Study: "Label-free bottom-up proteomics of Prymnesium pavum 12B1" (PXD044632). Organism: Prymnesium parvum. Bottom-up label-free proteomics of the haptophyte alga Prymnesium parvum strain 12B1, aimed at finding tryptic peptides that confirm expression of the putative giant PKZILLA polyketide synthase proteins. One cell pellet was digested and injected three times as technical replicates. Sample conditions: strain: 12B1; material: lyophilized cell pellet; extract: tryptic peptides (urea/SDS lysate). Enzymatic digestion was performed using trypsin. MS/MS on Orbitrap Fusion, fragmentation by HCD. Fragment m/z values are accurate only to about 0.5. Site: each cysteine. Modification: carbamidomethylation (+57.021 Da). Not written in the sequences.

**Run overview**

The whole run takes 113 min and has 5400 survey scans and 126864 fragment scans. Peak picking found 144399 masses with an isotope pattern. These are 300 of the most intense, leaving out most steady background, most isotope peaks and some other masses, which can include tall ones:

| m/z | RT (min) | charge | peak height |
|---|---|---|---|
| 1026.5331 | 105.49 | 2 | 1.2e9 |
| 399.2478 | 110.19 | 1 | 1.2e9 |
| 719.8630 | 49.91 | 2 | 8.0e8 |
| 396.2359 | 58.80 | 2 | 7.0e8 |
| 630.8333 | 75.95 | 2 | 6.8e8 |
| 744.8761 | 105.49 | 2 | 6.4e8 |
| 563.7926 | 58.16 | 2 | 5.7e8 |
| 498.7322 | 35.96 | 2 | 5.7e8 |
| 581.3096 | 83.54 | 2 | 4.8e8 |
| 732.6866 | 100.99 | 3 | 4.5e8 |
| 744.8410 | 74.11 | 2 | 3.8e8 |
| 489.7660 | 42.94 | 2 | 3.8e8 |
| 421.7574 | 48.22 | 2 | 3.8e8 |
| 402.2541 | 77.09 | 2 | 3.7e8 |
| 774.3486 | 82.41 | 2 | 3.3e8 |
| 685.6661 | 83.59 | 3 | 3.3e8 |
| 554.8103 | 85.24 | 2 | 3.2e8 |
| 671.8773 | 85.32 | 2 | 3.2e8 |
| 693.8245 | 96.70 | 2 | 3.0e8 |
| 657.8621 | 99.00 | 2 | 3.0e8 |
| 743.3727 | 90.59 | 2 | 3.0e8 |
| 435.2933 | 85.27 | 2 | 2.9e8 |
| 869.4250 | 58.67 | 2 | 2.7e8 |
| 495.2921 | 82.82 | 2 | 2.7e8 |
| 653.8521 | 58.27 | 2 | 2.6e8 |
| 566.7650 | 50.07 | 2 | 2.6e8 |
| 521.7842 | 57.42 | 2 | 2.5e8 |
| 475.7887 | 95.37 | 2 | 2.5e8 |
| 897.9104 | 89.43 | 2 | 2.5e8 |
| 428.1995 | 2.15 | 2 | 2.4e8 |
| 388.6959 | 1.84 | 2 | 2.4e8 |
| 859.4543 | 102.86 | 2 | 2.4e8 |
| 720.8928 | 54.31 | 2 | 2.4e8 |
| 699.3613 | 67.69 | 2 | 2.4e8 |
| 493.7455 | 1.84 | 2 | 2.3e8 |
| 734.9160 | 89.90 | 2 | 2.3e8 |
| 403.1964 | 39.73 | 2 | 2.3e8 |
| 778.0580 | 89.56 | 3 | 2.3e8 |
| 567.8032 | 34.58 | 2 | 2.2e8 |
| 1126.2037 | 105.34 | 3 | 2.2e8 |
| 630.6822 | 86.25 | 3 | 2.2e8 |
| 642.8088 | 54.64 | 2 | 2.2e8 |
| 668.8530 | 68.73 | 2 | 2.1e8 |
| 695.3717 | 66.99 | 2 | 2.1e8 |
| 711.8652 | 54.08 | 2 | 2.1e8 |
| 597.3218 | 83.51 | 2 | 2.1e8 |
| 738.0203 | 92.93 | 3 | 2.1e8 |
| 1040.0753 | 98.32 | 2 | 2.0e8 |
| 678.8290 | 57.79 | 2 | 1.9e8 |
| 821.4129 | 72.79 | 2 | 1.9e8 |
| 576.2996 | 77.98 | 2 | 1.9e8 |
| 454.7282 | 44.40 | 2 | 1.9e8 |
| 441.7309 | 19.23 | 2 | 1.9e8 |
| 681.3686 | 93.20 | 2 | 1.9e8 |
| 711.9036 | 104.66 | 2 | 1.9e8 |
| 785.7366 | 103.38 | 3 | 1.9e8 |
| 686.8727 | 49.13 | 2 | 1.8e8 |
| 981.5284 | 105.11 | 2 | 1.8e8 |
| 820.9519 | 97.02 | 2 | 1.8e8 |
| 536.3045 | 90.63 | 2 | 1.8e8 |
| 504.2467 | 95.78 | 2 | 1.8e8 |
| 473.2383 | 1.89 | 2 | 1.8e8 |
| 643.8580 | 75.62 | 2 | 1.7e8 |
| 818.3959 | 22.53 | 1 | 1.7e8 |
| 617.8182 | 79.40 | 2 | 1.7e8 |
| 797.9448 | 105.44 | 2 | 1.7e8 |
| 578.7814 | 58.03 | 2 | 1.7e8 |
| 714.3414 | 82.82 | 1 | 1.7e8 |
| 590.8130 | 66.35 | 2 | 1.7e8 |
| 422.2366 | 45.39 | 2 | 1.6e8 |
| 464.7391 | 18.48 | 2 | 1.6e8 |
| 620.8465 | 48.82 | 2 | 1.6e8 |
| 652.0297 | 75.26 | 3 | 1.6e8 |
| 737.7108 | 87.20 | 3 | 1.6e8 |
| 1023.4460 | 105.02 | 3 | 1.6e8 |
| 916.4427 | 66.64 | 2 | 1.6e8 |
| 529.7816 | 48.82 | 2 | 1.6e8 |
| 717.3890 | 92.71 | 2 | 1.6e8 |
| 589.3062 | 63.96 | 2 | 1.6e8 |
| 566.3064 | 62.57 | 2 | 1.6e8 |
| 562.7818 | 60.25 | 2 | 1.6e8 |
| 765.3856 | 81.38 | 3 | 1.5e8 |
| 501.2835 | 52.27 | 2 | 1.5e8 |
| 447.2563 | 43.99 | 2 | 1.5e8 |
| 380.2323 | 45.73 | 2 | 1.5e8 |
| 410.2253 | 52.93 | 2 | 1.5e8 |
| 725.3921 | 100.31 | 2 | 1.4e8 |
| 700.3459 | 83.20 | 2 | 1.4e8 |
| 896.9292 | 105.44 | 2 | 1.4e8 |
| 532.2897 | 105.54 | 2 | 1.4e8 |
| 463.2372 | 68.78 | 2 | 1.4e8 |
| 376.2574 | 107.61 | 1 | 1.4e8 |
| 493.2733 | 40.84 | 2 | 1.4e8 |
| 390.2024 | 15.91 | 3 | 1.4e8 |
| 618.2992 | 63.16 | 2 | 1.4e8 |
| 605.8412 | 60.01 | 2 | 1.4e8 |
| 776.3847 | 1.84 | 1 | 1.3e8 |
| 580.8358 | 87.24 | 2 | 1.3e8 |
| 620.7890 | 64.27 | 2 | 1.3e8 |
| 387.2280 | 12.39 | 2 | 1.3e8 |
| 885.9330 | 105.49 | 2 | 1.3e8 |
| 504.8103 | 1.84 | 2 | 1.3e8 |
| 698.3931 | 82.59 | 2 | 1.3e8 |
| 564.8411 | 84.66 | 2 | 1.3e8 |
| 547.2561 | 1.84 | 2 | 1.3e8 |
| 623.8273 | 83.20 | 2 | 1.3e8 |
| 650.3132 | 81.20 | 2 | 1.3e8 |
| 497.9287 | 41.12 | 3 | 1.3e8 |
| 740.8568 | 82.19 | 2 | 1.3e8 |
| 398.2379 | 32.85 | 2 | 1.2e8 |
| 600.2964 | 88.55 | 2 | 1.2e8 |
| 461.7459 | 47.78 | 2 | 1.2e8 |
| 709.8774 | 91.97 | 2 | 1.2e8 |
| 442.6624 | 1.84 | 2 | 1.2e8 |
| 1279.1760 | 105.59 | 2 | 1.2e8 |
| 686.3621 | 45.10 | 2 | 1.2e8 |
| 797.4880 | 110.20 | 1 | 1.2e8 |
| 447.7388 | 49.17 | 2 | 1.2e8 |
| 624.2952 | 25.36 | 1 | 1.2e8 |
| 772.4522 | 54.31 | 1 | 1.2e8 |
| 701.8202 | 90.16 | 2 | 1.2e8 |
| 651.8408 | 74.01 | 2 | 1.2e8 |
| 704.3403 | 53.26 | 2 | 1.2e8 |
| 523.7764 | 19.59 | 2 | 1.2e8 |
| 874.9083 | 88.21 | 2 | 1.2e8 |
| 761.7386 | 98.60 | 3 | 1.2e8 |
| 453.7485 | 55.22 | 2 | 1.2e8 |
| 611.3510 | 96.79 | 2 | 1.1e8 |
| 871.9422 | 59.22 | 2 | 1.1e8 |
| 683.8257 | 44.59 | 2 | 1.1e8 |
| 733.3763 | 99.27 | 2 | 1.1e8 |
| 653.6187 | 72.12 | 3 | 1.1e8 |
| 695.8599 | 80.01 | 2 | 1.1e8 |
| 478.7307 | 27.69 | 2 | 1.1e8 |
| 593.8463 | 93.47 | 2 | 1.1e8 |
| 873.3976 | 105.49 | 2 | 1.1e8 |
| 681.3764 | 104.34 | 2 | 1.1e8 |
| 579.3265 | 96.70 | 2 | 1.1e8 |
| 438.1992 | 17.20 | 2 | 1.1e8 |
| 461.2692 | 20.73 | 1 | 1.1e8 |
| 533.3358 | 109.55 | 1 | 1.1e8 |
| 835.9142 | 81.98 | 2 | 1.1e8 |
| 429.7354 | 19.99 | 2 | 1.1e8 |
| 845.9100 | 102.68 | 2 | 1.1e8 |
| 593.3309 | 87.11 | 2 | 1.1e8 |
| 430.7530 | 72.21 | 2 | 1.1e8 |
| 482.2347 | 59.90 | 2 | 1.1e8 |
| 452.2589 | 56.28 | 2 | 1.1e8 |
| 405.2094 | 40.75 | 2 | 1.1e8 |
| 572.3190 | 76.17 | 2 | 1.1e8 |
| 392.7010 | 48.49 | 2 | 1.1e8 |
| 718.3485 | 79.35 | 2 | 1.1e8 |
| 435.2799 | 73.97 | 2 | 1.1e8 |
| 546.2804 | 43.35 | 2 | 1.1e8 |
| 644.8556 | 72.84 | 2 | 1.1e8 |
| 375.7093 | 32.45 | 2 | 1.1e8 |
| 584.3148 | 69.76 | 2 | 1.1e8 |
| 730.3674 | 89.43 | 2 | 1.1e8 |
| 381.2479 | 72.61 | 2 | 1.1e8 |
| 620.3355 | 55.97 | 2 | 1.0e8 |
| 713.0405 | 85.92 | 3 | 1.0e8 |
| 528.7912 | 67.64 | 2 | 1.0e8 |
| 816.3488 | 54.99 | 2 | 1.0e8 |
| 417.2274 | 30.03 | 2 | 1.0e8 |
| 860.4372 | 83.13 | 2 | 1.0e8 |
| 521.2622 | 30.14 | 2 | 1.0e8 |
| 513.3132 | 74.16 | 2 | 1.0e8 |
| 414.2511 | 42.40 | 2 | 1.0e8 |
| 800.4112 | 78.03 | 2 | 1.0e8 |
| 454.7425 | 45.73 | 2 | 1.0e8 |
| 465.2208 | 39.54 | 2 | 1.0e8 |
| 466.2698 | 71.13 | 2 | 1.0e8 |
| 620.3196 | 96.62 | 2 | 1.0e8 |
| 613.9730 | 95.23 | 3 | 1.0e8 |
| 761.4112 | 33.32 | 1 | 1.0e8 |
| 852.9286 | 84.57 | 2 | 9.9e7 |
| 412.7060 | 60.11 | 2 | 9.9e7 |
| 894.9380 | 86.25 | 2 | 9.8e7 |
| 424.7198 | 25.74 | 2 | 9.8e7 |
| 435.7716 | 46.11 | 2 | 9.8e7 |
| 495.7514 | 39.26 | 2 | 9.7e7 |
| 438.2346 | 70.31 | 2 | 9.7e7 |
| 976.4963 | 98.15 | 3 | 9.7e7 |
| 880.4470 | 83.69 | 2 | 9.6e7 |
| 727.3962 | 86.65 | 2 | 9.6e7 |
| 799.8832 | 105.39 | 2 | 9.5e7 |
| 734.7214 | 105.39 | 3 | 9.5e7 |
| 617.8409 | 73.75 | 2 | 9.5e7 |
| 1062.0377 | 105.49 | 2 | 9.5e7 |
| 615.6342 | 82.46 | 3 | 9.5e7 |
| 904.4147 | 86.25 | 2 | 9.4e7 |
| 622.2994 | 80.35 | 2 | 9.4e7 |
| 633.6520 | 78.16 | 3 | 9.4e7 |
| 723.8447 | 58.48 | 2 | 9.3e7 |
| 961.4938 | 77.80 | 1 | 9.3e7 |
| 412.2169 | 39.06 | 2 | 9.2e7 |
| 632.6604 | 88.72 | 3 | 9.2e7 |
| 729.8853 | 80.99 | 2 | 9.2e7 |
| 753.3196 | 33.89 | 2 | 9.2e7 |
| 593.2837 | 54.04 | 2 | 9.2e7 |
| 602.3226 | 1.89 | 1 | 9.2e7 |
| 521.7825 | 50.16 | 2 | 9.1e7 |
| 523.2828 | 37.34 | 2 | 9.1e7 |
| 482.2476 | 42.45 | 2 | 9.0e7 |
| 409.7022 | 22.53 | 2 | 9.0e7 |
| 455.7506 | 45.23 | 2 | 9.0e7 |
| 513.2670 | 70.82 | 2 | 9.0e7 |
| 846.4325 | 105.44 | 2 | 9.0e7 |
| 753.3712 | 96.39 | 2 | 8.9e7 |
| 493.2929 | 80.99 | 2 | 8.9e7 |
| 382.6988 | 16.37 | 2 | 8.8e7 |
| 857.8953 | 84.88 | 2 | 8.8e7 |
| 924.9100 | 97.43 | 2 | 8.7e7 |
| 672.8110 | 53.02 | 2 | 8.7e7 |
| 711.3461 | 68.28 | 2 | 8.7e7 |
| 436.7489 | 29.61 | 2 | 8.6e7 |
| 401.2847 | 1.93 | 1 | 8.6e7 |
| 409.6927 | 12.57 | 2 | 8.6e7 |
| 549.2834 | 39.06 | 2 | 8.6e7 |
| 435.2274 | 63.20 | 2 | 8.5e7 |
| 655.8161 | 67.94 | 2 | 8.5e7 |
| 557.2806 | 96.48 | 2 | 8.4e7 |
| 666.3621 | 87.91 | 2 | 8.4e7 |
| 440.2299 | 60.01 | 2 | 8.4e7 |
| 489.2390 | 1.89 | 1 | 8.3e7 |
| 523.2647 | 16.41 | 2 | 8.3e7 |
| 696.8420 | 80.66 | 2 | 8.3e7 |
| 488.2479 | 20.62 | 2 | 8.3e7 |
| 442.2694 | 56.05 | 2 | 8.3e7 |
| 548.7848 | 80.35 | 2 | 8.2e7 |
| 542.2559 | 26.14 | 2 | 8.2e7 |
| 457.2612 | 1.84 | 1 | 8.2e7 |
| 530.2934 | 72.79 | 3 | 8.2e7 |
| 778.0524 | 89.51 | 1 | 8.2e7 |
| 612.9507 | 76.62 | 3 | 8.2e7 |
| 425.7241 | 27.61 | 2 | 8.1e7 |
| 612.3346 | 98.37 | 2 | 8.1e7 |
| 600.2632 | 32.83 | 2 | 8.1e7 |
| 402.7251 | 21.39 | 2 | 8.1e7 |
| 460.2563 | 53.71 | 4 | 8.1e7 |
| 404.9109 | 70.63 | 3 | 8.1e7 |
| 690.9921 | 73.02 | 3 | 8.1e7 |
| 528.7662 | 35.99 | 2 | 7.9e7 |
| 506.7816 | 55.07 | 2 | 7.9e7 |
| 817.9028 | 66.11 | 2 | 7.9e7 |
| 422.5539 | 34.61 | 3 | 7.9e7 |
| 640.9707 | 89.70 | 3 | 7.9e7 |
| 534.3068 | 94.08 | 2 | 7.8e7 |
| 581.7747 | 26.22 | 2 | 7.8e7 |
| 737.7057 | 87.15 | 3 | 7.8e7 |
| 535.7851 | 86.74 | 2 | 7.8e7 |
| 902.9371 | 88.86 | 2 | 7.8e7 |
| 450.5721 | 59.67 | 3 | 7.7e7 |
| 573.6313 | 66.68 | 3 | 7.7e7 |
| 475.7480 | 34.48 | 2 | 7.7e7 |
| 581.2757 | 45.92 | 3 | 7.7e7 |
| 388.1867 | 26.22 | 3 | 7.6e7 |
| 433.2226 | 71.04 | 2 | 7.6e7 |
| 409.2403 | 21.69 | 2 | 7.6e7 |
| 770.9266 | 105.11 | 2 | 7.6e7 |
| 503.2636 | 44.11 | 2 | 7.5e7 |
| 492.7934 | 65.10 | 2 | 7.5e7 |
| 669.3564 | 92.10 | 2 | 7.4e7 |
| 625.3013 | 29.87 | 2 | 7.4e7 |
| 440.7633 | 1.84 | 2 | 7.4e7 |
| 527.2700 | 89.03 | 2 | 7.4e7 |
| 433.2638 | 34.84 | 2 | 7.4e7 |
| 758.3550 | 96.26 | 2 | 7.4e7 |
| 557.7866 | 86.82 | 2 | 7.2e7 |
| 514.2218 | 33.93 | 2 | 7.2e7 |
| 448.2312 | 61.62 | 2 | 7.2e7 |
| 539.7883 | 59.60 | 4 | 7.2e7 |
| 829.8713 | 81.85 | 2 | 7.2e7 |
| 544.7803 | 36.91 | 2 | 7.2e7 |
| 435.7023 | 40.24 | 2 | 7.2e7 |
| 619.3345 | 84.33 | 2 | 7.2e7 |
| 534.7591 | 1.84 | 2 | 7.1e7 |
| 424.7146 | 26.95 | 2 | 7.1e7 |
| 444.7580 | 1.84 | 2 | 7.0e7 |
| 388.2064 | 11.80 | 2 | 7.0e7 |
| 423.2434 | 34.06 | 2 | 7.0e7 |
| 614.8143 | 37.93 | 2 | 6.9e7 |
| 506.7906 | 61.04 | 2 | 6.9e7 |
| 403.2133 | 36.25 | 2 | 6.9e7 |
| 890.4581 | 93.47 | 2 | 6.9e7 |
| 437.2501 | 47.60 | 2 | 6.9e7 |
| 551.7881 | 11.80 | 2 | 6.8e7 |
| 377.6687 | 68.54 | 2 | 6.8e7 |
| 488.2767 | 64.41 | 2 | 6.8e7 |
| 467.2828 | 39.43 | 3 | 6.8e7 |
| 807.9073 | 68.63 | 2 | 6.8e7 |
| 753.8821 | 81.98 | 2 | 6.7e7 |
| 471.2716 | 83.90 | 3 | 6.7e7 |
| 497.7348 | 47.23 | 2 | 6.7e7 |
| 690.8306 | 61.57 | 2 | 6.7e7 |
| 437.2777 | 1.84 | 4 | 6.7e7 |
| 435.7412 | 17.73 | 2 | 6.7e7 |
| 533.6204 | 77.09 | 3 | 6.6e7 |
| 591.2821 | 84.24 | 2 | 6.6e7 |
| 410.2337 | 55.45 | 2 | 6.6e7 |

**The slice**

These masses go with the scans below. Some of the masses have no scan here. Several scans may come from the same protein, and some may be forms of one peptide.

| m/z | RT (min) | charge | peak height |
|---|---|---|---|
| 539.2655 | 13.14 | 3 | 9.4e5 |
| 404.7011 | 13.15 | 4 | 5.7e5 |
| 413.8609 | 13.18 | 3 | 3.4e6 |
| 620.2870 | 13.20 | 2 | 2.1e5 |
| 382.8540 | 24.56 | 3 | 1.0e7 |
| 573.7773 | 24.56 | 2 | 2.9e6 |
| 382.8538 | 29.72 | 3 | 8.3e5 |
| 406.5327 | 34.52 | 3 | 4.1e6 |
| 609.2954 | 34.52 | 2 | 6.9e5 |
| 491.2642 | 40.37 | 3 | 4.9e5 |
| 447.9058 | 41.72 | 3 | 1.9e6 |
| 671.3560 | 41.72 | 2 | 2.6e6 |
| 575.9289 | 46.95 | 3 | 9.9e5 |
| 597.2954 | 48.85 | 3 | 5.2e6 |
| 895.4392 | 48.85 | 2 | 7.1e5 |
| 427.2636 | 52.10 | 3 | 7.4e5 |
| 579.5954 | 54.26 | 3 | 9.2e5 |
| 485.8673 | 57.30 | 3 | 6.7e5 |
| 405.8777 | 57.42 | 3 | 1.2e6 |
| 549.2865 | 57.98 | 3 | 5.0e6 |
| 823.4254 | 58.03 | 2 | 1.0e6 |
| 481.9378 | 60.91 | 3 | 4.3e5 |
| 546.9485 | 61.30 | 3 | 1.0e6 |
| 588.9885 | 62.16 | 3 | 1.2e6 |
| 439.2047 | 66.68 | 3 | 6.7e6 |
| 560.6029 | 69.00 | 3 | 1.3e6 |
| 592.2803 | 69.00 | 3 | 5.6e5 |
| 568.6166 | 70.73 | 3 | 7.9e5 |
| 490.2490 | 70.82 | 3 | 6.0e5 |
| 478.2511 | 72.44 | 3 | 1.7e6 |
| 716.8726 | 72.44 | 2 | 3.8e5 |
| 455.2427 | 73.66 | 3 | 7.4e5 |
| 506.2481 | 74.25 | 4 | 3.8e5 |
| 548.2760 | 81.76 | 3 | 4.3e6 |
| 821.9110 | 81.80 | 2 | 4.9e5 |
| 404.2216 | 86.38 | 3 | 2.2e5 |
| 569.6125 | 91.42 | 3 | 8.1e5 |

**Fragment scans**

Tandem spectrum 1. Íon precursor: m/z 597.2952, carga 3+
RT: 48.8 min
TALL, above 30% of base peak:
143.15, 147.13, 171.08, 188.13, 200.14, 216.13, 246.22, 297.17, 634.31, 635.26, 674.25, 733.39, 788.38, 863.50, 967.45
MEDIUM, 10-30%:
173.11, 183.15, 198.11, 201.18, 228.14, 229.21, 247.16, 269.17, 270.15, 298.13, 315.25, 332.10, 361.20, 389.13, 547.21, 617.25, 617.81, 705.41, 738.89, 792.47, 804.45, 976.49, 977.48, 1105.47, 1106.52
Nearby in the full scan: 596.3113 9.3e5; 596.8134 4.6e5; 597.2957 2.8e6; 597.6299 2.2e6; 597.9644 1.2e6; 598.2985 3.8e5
Matches: {"NTVEIKEDQVSADDVK": "confident, 99%"}
Protein: Glucosylceramidase (AB1Y20_005708, A0AB34J2U4)
Peak labels: 147.13 is y1; 246.22 is y2; 361.20 is y3; 547.21 is y5; 634.31 is y6; 733.39 is y7; 976.49 is y9; 1105.47 is y10; 674.25 is y12^2; 788.38 is y14^2; 216.13 is b2; 315.25 is b3; 228.14 is y2-18; 229.21 is y2-17; 198.11 is b2-18; 297.17 is b3-18; 188.13 is a2; 617.25 is y6-17 or y11^2

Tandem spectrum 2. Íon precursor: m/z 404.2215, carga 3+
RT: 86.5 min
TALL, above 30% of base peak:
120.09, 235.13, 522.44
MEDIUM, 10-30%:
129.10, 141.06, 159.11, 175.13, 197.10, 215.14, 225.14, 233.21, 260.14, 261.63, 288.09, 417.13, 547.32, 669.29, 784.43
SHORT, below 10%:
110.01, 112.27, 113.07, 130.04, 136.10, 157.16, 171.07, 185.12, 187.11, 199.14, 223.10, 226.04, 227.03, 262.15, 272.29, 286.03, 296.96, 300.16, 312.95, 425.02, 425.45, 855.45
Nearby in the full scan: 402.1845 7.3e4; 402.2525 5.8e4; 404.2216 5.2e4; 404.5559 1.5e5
Matches: {"ELLADFPHLR": "confident, 98%"}
Protein: F-box/LRR-repeat protein 15-like leucin rich repeat domain-containing protein (AB1Y20_009619, A0AB34K4G4)
Peak labels: 175.13 is y1; 288.09 is y2; 425.02 is y3; 522.44 is y4; 261.63 is y4^2; 669.29 is y5; 784.43 is y6; 855.45 is y7; 286.03 is y7^3; 157.16 is y1-18; 225.14 is b2-18; 215.14 is a2; 110.01 is imm H; 120.09 is imm F

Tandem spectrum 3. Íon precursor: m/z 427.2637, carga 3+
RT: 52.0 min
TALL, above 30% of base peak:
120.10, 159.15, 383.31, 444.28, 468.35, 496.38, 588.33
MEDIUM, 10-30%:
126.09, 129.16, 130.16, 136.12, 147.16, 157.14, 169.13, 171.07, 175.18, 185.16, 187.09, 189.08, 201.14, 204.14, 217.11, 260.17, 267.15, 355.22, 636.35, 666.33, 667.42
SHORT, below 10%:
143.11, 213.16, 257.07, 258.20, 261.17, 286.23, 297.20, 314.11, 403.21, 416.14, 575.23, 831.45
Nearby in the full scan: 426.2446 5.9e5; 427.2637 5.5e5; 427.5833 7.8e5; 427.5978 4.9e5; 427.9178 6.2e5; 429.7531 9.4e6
Matches: {"RLLIPVGGAGAQK": "confident, 99%"}
Protein: Uncharacterized protein (AB1Y20_009044, A0AB34JZM0)
Peak labels: 147.16 is y1; 403.21 is y4; 588.33 is y7; 383.31 is b3; 496.38 is b4; 297.20 is b5^2; 355.22 is a3; 129.16 is a1 or y1-18

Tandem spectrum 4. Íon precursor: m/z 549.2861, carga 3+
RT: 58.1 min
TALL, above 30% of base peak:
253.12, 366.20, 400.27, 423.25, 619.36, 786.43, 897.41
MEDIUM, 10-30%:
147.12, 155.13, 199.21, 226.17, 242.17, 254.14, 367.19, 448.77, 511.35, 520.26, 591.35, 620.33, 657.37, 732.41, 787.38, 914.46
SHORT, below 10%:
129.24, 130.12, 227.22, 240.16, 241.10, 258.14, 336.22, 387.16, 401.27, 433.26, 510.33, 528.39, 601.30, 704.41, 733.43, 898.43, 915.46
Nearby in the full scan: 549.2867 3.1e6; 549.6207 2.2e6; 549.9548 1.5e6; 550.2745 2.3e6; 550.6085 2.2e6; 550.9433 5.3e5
Matches: {"DHLGPVLQEEQPGVK": "confident, 99%"}
Protein: Glucosylceramidase (AB1Y20_005708, A0AB34J2U4)
Peak labels: 147.12 is y1; 400.27 is y4; 528.39 is y5; 657.37 is y6; 786.43 is y7; 914.46 is y8; 253.12 is b2; 366.20 is b3; 423.25 is b4; 520.26 is b5; 619.36 is b6; 732.41 is b7; 130.12 is y1-17; 510.33 is y5-18; 897.41 is y8-17; 448.77 is y8-18^2; 601.30 is b6-18; 591.35 is a6; 704.41 is a7; 511.35 is y5-17 or y14^3; 367.19 is b3+i; 401.27 is y4+i; 620.33 is b6+i; 733.43 is b7+i; 787.38 is y7+i; 898.43 is y8-17+i; 915.46 is y8+i

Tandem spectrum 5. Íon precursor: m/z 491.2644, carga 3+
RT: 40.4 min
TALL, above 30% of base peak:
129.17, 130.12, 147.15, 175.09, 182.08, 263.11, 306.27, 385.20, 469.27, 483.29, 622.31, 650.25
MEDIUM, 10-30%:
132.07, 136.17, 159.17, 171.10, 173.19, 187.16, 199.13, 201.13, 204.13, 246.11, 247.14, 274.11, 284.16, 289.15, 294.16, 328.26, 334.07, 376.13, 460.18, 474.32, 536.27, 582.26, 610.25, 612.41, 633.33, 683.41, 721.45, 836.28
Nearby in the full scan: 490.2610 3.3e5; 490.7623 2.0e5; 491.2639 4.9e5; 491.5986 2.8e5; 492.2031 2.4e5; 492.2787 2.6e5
Matches: unknown

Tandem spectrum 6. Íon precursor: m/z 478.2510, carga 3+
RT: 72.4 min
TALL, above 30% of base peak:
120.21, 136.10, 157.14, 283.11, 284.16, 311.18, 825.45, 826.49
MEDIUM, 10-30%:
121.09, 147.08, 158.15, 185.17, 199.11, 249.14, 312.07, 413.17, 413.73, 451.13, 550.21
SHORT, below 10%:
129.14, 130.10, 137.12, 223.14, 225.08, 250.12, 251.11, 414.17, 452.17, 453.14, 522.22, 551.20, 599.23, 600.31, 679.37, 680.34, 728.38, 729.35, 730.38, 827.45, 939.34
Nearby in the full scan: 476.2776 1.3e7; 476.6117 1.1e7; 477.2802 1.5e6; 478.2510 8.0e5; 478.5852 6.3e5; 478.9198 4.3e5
Matches: {"AIFYIPESHVEK": "confident, 99%"}
Protein: Histidine kinase/HSP90-like ATPase domain-containing protein (AB1Y20_009262, A0AB34K0Z7)
Peak labels: 147.08 is y1; 599.23 is y5; 728.38 is y6; 825.45 is y7; 413.17 is y7^2; 185.17 is b2; 129.14 is y1-18; 157.14 is a2; 120.21 is imm F; 136.10 is imm Y

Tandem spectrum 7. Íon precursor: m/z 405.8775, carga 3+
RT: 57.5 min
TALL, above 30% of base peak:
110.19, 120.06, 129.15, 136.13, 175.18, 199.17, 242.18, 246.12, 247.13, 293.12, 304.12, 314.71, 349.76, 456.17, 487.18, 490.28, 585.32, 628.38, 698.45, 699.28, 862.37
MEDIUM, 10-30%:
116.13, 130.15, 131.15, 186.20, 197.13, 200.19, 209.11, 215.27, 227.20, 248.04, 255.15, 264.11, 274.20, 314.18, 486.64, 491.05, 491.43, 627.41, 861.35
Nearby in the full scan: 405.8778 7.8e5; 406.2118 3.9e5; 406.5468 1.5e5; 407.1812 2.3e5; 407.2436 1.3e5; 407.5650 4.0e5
Matches: {"LIQYAHWER": "probable, 95%"}
Protein: Uncharacterized protein (AB1Y20_018161, A0AB34JRH9)
Peak labels: 175.18 is y1; 304.12 is y2; 490.28 is y3; 627.41 is y4; 314.18 is y4^2; 698.45 is y5; 349.76 is y5^2; 861.35 is y6; 227.20 is b2; 209.11 is b2-18; 199.17 is a2; 110.19 is imm H; 136.13 is imm Y

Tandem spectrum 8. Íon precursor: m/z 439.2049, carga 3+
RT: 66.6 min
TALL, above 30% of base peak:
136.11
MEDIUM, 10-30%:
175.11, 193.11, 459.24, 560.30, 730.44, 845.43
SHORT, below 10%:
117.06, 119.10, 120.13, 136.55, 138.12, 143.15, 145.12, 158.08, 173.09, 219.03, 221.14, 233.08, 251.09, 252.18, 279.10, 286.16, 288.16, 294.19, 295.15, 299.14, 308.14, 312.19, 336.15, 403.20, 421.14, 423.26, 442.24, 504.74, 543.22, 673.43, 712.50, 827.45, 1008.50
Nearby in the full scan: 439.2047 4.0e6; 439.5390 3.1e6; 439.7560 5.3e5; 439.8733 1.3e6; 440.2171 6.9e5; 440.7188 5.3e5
Matches: {"SGYYDGLTFHR": "confident, 99%"}
Protein: Peptidyl-prolyl cis-trans isomerase (AB1Y20_016250, A0AB34IET4)
Peak labels: 175.11 is y1; 312.19 is y2; 459.24 is y3; 560.30 is y4; 673.43 is y5; 730.44 is y6; 845.43 is y7; 1008.50 is y8; 504.74 is y8^2; 145.12 is b2; 308.14 is b3; 295.15 is y2-17; 442.24 is y3-17; 543.22 is y4-17; 827.45 is y7-18; 117.06 is a2; 136.11 is imm Y

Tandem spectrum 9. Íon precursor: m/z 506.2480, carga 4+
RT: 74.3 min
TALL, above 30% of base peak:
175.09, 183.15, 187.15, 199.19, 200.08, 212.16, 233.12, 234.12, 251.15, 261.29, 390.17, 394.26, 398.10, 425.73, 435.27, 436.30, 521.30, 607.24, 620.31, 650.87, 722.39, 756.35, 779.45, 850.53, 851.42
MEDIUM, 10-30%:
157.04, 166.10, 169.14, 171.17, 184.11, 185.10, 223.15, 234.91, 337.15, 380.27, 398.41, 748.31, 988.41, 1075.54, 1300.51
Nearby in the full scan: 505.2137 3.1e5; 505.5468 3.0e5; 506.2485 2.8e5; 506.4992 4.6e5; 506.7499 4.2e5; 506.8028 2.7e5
Matches: {"LFLHPNPGASHEDGDFLR": "confident, 98%"}
Protein: glutamine--tRNA ligase (AB1Y20_022378, A0AB34JJC6)
Peak labels: 175.09 is y1; 435.27 is y3; 607.24 is y5; 851.42 is y7; 988.41 is y8; 1075.54 is y9; 1300.51 is y12; 756.35 is y14^2; 261.29 is b2; 157.04 is y1-18; 233.12 is a2; 650.87 is y12^2 or b12^2; 722.39 is y6 or b6

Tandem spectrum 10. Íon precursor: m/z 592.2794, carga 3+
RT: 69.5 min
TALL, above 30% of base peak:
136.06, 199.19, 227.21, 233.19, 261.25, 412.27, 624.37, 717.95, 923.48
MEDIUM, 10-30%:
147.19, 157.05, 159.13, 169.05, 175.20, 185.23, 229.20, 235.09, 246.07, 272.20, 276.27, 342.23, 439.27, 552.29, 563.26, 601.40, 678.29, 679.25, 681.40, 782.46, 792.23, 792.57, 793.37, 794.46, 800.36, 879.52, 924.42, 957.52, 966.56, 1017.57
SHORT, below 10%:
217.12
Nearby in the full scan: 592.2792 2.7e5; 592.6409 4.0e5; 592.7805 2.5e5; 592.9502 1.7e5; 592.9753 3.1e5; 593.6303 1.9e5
Matches: unassigned

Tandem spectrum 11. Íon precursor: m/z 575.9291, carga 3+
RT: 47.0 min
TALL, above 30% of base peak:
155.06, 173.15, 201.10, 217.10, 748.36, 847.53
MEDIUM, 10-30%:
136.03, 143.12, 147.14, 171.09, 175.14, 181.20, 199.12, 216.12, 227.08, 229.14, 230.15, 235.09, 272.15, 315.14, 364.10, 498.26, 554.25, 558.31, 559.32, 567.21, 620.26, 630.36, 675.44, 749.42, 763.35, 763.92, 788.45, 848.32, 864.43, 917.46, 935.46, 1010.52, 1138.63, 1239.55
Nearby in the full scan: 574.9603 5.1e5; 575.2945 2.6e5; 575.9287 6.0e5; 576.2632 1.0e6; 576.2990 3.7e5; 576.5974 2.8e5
Matches: {"AENTATQYVGHYSER": "confident, 99%"}
Protein: histidine kinase (AB1Y20_010447, A0AB34IPK4)
Peak labels: 175.14 is y1; 554.25 is y4; 748.36 is y6; 847.53 is y7; 1010.52 is y8; 1138.63 is y9; 1239.55 is y10; 620.26 is y10^2; 763.35 is y13^2; 201.10 is b2; 315.14 is b3; 173.15 is a2; 136.03 is imm Y; 749.42 is y6+i

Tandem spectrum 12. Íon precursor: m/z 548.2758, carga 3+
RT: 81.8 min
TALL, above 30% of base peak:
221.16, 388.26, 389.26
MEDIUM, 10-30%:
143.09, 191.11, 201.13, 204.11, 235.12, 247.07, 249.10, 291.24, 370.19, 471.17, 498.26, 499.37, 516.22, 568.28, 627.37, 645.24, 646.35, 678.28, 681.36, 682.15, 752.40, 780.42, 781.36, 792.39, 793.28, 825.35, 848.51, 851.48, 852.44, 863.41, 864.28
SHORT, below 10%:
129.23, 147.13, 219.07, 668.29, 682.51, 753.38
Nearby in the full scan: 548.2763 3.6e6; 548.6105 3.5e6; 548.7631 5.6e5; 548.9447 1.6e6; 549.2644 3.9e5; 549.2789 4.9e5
Matches: {"LPHFDAVAFEQPSGK": "confident, 99%"}
Protein: Glucosylceramidase (AB1Y20_005708, A0AB34J2U4)
Peak labels: 147.13 is y1; 204.11 is y2; 291.24 is y3; 388.26 is y4; 516.22 is y5; 645.24 is y6; 792.39 is y7; 863.41 is y8; 681.36 is b6; 780.42 is b7; 851.48 is b8; 370.19 is y4-18; 498.26 is y5-18; 627.37 is y6-18; 389.26 is y4+i; 864.28 is y8+i

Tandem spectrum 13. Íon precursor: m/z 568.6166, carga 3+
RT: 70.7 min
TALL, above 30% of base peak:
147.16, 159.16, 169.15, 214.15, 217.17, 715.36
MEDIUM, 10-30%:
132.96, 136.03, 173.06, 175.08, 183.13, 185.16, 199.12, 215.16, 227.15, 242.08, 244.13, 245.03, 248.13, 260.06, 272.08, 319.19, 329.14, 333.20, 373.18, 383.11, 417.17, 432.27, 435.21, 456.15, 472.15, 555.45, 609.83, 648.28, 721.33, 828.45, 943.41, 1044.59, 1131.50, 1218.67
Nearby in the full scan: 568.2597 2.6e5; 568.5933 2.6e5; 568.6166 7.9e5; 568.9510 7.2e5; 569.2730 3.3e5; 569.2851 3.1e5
Matches: {"LMQLSSTDLCVHATK": "confident, 99%"}
Protein: Uncharacterized protein (AB1Y20_002845, A0AB34JAB4)
Peak labels: 147.16 is y1; 248.13 is y2; 319.19 is y3; 456.15 is y4; 555.45 is y5; 715.36 is y6; 828.45 is y7; 943.41 is y8; 472.15 is y8^2; 1044.59 is y9; 1131.50 is y10; 1218.67 is y11; 609.83 is y11^2; 245.03 is b2; 373.18 is b3; 721.33 is y13-18^2; 227.15 is b2-18; 217.17 is a2

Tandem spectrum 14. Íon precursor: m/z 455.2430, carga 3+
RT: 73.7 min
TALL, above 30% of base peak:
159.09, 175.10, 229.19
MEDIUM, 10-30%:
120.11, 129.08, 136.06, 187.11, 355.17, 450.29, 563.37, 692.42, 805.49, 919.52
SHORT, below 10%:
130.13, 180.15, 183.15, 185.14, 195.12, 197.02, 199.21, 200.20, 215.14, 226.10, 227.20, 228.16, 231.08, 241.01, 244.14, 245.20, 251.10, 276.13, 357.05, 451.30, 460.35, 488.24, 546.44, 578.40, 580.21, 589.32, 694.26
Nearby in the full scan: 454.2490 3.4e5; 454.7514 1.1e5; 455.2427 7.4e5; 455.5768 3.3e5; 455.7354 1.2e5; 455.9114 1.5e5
Matches: {"SVEENLELFKR": "confident, 99%"}
Protein: glutamine--tRNA ligase (AB1Y20_022378, A0AB34JJC6)
Peak labels: 175.10 is y1; 450.29 is y3; 563.37 is y4; 692.42 is y5; 805.49 is y6; 919.52 is y7; 460.35 is y7^2; 589.32 is y9^2; 187.11 is b2; 546.44 is y4-17; 159.09 is a2; 120.11 is imm F

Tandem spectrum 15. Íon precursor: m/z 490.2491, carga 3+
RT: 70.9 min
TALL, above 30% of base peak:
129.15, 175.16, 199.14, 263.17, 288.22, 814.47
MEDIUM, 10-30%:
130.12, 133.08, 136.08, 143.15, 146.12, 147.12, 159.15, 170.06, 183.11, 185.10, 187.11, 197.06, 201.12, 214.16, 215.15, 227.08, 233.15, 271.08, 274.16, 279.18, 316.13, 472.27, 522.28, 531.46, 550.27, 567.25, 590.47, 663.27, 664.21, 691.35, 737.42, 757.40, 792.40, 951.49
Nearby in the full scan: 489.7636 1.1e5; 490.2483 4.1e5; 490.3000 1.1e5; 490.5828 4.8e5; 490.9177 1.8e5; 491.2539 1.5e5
Matches: {"ILCMHGGLSPDLR": "confident, 99%"}
Protein: Serine/threonine-protein phosphatase (AB1Y20_008821, A0AB34IUE2)
Peak labels: 175.16 is y1; 288.22 is y2; 757.40 is y7; 814.47 is y8; 951.49 is y9; 227.08 is b2; 199.14 is a2

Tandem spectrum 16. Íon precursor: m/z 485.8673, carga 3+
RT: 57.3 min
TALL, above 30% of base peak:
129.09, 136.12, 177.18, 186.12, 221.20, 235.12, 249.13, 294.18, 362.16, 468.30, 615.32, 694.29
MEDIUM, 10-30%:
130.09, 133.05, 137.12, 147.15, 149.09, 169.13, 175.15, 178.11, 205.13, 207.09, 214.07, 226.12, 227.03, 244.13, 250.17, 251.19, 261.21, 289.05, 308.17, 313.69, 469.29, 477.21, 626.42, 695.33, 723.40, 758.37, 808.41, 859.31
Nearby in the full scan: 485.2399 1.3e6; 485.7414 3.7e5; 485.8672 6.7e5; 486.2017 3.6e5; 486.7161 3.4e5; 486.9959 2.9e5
Matches: {"GFMCQFGCPHSK": "probable, 90%"}
Protein: Peptidyl-prolyl cis-trans isomerase (AB1Y20_016250, A0AB34IET4)
Peak labels: 147.15 is y1; 186.12 is y3^2; 468.30 is y4; 626.42 is y10^2; 205.13 is b2; 129.09 is y1-18; 177.18 is a2; 308.17 is a3

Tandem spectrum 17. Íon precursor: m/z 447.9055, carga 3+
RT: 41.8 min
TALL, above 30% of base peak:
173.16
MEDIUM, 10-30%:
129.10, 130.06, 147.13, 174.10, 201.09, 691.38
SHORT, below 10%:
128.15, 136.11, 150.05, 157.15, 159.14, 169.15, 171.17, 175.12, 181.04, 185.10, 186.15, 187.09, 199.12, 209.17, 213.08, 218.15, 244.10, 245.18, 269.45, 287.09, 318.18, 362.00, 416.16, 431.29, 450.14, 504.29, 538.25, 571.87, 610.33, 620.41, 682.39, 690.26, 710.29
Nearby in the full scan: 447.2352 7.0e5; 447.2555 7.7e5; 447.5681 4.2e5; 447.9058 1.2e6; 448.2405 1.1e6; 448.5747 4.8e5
Matches: {"SISGVAHSVANTAK": "probable, 90%"}
Protein: Sugar phosphate transporter domain-containing protein (AB1Y20_006755, A0AB34IYN1)
Peak labels: 147.13 is y1; 218.15 is y2; 504.29 is y5; 690.26 is y7; 201.09 is b2; 129.10 is y1-18; 173.16 is a2

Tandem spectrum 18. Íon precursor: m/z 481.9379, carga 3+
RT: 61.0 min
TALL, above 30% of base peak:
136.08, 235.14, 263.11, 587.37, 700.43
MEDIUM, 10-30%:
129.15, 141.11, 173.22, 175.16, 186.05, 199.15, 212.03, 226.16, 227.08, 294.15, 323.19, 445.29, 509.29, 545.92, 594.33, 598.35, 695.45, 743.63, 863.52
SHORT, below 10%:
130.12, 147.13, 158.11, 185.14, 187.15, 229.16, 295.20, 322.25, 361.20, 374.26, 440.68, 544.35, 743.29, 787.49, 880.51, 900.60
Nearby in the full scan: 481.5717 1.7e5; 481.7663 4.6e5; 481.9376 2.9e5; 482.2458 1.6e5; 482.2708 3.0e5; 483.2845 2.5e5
Matches: {"GGAAPPLHGGEVLLR": "probable, 90%"}
Protein: Dimethylglycine dehydrogenase (AB1Y20_013648, A0AB34IIU9)
Peak labels: 175.16 is y1; 743.63 is y7; 880.51 is y8; 440.68 is y8^2; 545.92 is y10^2; 594.33 is y11^2; 186.05 is b3; 229.16 is a4; 158.11 is a3 or y1-17

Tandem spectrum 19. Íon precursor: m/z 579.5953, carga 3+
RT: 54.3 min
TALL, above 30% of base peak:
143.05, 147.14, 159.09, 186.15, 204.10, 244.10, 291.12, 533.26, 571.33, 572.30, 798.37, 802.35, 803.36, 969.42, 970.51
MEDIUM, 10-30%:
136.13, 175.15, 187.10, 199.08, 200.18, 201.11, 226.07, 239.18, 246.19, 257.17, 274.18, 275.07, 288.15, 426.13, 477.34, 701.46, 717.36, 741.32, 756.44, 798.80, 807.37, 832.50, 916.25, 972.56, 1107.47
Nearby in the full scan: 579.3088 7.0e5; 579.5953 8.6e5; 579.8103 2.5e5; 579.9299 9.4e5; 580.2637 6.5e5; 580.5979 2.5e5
Matches: {"AANCLTHYNTNWSGK": "confident, 99%"}
Protein: Cellulase (AB1Y20_001168, A0AB34K6Z4)
Peak labels: 147.14 is y1; 204.10 is y2; 291.12 is y3; 477.34 is y4; 969.42 is y8; 741.32 is y12^2; 143.05 is b2; 257.17 is b3; 186.15 is y2-18; 274.18 is y3-17; 239.18 is y4^2 or b3-18; 136.13 is imm Y; 159.09 is imm W

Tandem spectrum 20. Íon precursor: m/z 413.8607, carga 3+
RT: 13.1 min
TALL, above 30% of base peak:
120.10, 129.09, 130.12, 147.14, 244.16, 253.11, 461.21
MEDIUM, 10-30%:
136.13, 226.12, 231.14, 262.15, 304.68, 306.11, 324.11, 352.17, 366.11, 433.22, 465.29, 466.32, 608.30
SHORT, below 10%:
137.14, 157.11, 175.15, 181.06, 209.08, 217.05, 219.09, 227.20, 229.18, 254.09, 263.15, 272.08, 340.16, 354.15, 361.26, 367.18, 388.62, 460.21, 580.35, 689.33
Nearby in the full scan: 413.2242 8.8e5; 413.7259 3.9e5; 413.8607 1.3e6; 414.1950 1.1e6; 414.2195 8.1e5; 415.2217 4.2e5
Matches: {"HDAHFVSSDPK": "confident, 99%"}
Protein: Coronin (AB1Y20_001373, A0AB34KBU8)
Peak labels: 147.14 is y1; 244.16 is y2; 253.11 is b2; 324.11 is b3; 461.21 is b4; 231.14 is b4^2; 608.30 is b5; 304.68 is b5^2; 354.15 is b6^2; 129.09 is y1-18; 226.12 is y2-18; 306.11 is b3-18; 689.33 is b6-18; 388.62 is b7-18^2; 433.22 is a4; 120.10 is imm F

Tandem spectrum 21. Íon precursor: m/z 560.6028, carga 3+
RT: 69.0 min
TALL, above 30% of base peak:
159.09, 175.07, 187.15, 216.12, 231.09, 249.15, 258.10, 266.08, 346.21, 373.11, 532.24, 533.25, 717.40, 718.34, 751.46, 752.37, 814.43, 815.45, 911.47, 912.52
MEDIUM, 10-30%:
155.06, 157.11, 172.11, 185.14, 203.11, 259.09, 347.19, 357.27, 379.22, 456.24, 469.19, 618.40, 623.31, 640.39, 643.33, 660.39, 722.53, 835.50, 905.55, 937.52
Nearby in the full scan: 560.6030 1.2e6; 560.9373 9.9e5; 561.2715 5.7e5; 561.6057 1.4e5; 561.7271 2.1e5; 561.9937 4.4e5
Matches: {"EFNIHQPPGQWGNR": "confident, 99%"}
Protein: NADH dehydrogenase [ubiquinone] 1 alpha subcomplex subunit 12 (AB1Y20_023374, A0AB34JD22)
Peak labels: 175.07 is y1; 346.21 is y3; 532.24 is y4; 660.39 is y5; 717.40 is y6; 814.43 is y7; 911.47 is y8; 456.24 is y8^2; 157.11 is y1-18; 643.33 is y5-17; 623.31 is b5-18; 249.15 is a2; 159.09 is imm W

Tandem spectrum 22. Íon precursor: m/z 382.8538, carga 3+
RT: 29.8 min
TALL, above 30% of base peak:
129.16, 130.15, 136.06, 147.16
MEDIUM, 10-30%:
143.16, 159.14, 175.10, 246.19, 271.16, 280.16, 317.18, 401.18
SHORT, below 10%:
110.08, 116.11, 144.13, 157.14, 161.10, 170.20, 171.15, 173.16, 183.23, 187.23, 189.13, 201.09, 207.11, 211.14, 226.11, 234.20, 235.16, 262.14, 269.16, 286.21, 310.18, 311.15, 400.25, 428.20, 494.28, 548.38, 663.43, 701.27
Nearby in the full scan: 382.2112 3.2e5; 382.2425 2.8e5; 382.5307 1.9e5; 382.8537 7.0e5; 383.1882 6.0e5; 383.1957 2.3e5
Matches: {"ERDWNEAVK": "confident, 99%"}
Protein: Uncharacterized protein (AB1Y20_005918, A0AB34J1R2)
Peak labels: 147.16 is y1; 246.19 is y2; 317.18 is y3; 286.21 is b2; 401.18 is b3; 201.09 is b3^2; 701.27 is b5; 129.16 is y1-18; 130.15 is y1-17; 269.16 is b2-17; 159.14 is imm W

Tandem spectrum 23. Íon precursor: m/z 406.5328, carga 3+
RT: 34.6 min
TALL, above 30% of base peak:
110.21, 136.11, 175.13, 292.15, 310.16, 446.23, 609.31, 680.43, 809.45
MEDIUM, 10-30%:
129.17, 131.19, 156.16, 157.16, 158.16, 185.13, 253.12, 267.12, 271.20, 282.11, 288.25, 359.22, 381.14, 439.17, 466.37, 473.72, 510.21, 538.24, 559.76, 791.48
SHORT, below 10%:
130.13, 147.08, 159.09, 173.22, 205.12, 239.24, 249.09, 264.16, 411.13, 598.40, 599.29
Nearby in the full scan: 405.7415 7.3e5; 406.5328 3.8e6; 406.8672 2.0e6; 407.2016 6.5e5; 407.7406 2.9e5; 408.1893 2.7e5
Matches: {"VGDHEAYSALR": "confident, 99%"}
Protein: Uncharacterized protein (AB1Y20_009044, A0AB34JZM0)
Peak labels: 175.13 is y1; 288.25 is y2; 359.22 is y3; 446.23 is y4; 680.43 is y6; 809.45 is y7; 473.72 is y8^2; 559.76 is y10^2; 157.16 is b2; 205.12 is b4^2; 538.24 is b5; 271.20 is y2-17; 129.17 is a2; 609.31 is y5 or b6; 110.21 is imm H; 136.11 is imm Y

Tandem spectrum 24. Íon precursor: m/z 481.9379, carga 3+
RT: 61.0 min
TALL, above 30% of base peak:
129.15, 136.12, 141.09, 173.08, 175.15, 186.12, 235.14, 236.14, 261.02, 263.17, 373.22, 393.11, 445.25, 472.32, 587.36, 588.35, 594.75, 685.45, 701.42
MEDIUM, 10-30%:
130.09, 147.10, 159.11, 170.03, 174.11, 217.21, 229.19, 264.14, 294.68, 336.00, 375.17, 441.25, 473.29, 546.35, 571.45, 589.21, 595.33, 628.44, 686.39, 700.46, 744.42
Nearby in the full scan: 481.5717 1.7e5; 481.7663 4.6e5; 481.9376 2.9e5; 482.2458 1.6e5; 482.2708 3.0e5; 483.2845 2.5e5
Same precursor as scan 18 and at about the same time. The peaks in common include that scan's b3, y1 and y11^2.
Matches: {"GGAAPPLHGGEVLLR": "likely, 80%", "DLPGCLSIAKQLK isolated at M+1": "unlikely, 5%"}
More than one sequence is compatible with the scan.
Protein: Dimethylglycine dehydrogenase (AB1Y20_013648, A0AB34IIU9), if the peptide is right
Peak labels, taking the likeliest candidate: 175.15 is y1; 441.25 is y8^2; 594.75 is y11^2; 186.12 is b3; 701.42 is b8; 229.19 is a4

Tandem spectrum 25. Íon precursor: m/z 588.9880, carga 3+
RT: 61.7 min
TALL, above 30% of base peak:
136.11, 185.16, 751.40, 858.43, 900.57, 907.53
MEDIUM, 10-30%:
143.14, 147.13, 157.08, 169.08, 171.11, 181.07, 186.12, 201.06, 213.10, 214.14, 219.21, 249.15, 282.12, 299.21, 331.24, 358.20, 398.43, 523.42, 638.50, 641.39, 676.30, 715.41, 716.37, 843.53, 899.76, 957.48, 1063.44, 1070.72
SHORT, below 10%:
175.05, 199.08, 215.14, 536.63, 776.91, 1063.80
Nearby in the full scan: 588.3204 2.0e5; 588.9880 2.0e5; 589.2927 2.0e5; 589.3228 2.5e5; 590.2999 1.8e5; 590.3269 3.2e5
Matches: {"LVNSPAIIVGHESSSVR": "probable, 90%"}
Protein: Histidine kinase/HSP90-like ATPase domain-containing protein (AB1Y20_009262, A0AB34K0Z7)
Peak labels: 175.05 is y1; 181.07 is y3^2; 858.43 is y8; 957.48 is y9; 676.30 is y13^2; 776.91 is y15^2; 213.10 is b2; 907.53 is b9; 157.08 is y1-18; 185.16 is a2; 299.21 is a3

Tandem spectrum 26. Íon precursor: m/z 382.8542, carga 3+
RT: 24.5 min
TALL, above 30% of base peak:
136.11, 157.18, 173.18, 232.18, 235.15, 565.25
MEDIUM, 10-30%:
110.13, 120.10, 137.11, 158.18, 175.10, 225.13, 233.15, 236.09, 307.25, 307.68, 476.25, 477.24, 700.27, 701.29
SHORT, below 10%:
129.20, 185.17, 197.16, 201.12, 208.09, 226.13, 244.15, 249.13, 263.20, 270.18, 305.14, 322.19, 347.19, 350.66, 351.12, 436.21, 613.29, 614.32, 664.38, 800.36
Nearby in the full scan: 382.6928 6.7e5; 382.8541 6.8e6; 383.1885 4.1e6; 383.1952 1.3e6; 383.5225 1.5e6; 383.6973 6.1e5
Matches: {"ALYVSHEDGR": "confident, 99%"}
Protein: Coronin (AB1Y20_001373, A0AB34KBU8)
Peak labels: 175.10 is y1; 232.18 is y2; 347.19 is y3; 476.25 is y4; 613.29 is y5; 307.25 is y5^2; 700.27 is y6; 351.12 is y6^2; 185.17 is b2; 800.36 is b7; 157.18 is a2 or y1-18; 110.13 is imm H; 136.11 is imm Y

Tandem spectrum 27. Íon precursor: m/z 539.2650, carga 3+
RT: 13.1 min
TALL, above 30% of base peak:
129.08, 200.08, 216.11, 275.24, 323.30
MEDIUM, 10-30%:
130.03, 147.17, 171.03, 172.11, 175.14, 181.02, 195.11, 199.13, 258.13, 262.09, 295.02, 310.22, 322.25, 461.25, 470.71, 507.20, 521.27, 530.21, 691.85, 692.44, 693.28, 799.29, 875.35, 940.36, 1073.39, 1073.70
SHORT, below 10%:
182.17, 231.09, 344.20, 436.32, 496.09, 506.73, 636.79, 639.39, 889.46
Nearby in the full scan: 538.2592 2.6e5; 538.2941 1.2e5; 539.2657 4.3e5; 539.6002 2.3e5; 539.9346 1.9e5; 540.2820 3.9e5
Matches: {"SQQAKPGDDDLADKK": "confident, 99%"}
Protein: Glycylpeptide N-tetradecanoyltransferase (AB1Y20_011640, A0AB34IHR2)
Peak labels: 147.17 is y1; 275.24 is y2; 461.25 is y4; 1073.39 is y10; 636.79 is y12^2; 216.11 is b2; 344.20 is b3; 129.08 is y1-18; 691.85 is y13-18^2; 199.13 is b2-17

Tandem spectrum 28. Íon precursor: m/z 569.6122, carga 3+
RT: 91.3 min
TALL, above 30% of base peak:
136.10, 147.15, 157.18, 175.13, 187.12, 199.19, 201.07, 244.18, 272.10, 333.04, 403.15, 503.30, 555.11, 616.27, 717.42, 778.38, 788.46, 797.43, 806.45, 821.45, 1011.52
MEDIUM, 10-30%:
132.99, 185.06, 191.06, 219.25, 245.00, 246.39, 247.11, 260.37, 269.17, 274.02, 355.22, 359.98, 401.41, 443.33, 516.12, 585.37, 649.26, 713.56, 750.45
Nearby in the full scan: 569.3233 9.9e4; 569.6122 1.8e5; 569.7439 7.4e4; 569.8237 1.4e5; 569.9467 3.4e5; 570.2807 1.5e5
Matches: {"ICGDLHGQYFDLLR": "probable, 90%"}
Protein: Serine/threonine-protein phosphatase (AB1Y20_008821, A0AB34IUE2)
Peak labels: 175.13 is y1; 401.41 is y3; 516.12 is y4; 1011.52 is y8; 717.42 is y12^2; 797.43 is y13^2; 274.02 is b2; 157.18 is y1-18; 136.10 is imm Y

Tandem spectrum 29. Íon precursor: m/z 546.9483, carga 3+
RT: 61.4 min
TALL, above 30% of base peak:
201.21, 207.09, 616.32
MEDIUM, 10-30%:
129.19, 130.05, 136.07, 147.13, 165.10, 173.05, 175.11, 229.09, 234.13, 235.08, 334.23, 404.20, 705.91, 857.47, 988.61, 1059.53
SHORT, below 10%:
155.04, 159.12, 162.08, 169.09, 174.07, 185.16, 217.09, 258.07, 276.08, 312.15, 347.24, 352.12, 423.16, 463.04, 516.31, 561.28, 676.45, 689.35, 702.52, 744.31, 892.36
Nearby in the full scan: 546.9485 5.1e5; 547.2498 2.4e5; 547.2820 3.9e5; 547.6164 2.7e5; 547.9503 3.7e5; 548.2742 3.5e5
Matches: {"VESTYAMLKPDVASK": "confident, 99%"}
Protein: Nucleoside diphosphate kinase (AB1Y20_021388, A0AB34JJF8)
Peak labels: 147.13 is y1; 234.13 is y2; 404.20 is y4; 616.32 is y6; 744.31 is y7; 857.47 is y8; 988.61 is y9; 1059.53 is y10; 705.91 is y13^2; 229.09 is b2; 561.28 is b10^2; 130.05 is y1-17; 217.09 is y2-17; 201.21 is a2; 136.07 is imm Y

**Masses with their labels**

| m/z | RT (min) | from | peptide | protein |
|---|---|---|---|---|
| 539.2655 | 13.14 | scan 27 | SQQAKPGDDDLADKK | Glycylpeptide N-tetradecanoyltransferase (A0AB34IHR2) |
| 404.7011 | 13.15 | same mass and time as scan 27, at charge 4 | SQQAKPGDDDLADKK | Glycylpeptide N-tetradecanoyltransferase (A0AB34IHR2) |
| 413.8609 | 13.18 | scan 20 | HDAHFVSSDPK | Coronin (A0AB34KBU8) |
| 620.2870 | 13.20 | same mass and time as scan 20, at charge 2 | HDAHFVSSDPK | Coronin (A0AB34KBU8) |
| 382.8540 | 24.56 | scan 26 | ALYVSHEDGR | Coronin (A0AB34KBU8) |
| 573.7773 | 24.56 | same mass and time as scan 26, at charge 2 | ALYVSHEDGR | Coronin (A0AB34KBU8) |
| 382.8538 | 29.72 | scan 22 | ERDWNEAVK | Uncharacterized protein (A0AB34J1R2) |
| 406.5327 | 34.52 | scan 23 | VGDHEAYSALR | Uncharacterized protein (A0AB34JZM0) |
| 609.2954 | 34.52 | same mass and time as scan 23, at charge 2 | VGDHEAYSALR | Uncharacterized protein (A0AB34JZM0) |
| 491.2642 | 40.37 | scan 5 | not assigned | - |
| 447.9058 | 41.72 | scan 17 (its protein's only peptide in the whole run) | SISGVAHSVANTAK | Sugar phosphate transporter domain-containing protein (A0AB34IYN1) (rests on one peptide) |
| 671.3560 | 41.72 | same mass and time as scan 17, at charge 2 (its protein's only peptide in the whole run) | SISGVAHSVANTAK | Sugar phosphate transporter domain-containing protein (A0AB34IYN1) (rests on one peptide) |
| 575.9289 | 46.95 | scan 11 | AENTATQYVGHYSER | histidine kinase (A0AB34IPK4) |
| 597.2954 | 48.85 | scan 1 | NTVEIKEDQVSADDVK | Glucosylceramidase (A0AB34J2U4) |
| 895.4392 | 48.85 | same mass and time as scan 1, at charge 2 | NTVEIKEDQVSADDVK | Glucosylceramidase (A0AB34J2U4) |
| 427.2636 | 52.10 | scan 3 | RLLIPVGGAGAQK | Uncharacterized protein (A0AB34JZM0) |
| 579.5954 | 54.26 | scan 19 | AANCLTHYNTNWSGK | Cellulase (A0AB34K6Z4) |
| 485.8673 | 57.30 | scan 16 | GFMCQFGCPHSK | Peptidyl-prolyl cis-trans isomerase (A0AB34IET4) |
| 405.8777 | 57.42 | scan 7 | LIQYAHWER | Uncharacterized protein (A0AB34JRH9) |
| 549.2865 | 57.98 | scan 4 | DHLGPVLQEEQPGVK | Glucosylceramidase (A0AB34J2U4) |
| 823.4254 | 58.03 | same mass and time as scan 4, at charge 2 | DHLGPVLQEEQPGVK | Glucosylceramidase (A0AB34J2U4) |
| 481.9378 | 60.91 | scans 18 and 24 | GGAAPPLHGGEVLLR | Dimethylglycine dehydrogenase (A0AB34IIU9) |
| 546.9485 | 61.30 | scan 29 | VESTYAMLKPDVASK | Nucleoside diphosphate kinase (A0AB34JJF8) |
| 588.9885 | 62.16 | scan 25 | LVNSPAIIVGHESSSVR | Histidine kinase/HSP90-like ATPase domain-containing protein (A0AB34K0Z7) |
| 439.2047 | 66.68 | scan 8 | SGYYDGLTFHR | Peptidyl-prolyl cis-trans isomerase (A0AB34IET4) |
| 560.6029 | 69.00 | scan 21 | EFNIHQPPGQWGNR | NADH dehydrogenase [ubiquinone] 1 alpha subcomplex subunit 12 (A0AB34JD22) |
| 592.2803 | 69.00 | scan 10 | not assigned | - |
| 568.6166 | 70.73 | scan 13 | LMQLSSTDLCVHATK | Uncharacterized protein (A0AB34JAB4) |
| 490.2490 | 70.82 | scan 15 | ILCMHGGLSPDLR | Serine/threonine-protein phosphatase (A0AB34IUE2) |
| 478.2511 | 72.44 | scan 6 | AIFYIPESHVEK | Histidine kinase/HSP90-like ATPase domain-containing protein (A0AB34K0Z7) |
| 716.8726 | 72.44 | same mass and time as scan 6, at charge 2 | AIFYIPESHVEK | Histidine kinase/HSP90-like ATPase domain-containing protein (A0AB34K0Z7) |
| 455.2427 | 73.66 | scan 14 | SVEENLELFKR | glutamine--tRNA ligase (A0AB34JJC6) |
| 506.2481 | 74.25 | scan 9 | LFLHPNPGASHEDGDFLR | glutamine--tRNA ligase (A0AB34JJC6) |
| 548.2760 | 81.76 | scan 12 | LPHFDAVAFEQPSGK | Glucosylceramidase (A0AB34J2U4) |
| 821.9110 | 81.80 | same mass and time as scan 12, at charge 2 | LPHFDAVAFEQPSGK | Glucosylceramidase (A0AB34J2U4) |
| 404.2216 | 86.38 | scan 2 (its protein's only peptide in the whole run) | ELLADFPHLR | F-box/LRR-repeat protein 15-like leucin rich repeat domain-containing protein (A0AB34K4G4) (rests on one peptide) |
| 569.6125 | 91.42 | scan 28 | ICGDLHGQYFDLLR | Serine/threonine-protein phosphatase (A0AB34IUE2) |

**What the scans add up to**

- Scans 1, 4 and 12: 3 peptides of Glucosylceramidase (AB1Y20_005708, A0AB34J2U4). These scans cover residues 254-268, 431-446 and 604-618 of its 753 residues.
- Scans 3 and 23: 2 peptides of Uncharacterized protein (AB1Y20_009044, A0AB34JZM0). These scans cover residues 349-361 and 478-488 of its 552 residues.
- Scans 6 and 25: 2 peptides of Histidine kinase/HSP90-like ATPase domain-containing protein (AB1Y20_009262, A0AB34K0Z7). These scans cover residues 319-330 and 570-586 of its 672 residues.
- Scans 8 and 16: 2 peptides of Peptidyl-prolyl cis-trans isomerase (AB1Y20_016250, A0AB34IET4). These scans cover residues 73-83 and 87-98 of its 223 residues.
- Scans 9 and 14: 2 peptides of glutamine--tRNA ligase (AB1Y20_022378, A0AB34JJC6). These scans cover residues 260-270 and 589-606 of its 669 residues.
- Scans 15 and 28: 2 peptides of Serine/threonine-protein phosphatase (AB1Y20_008821, A0AB34IUE2). These scans cover residues 114-127 and 222-234 of its 368 residues.
- Scans 20 and 26: 2 peptides of Coronin (AB1Y20_001373, A0AB34KBU8). These scans cover residues 304-313 and 332-342 of its 384 residues.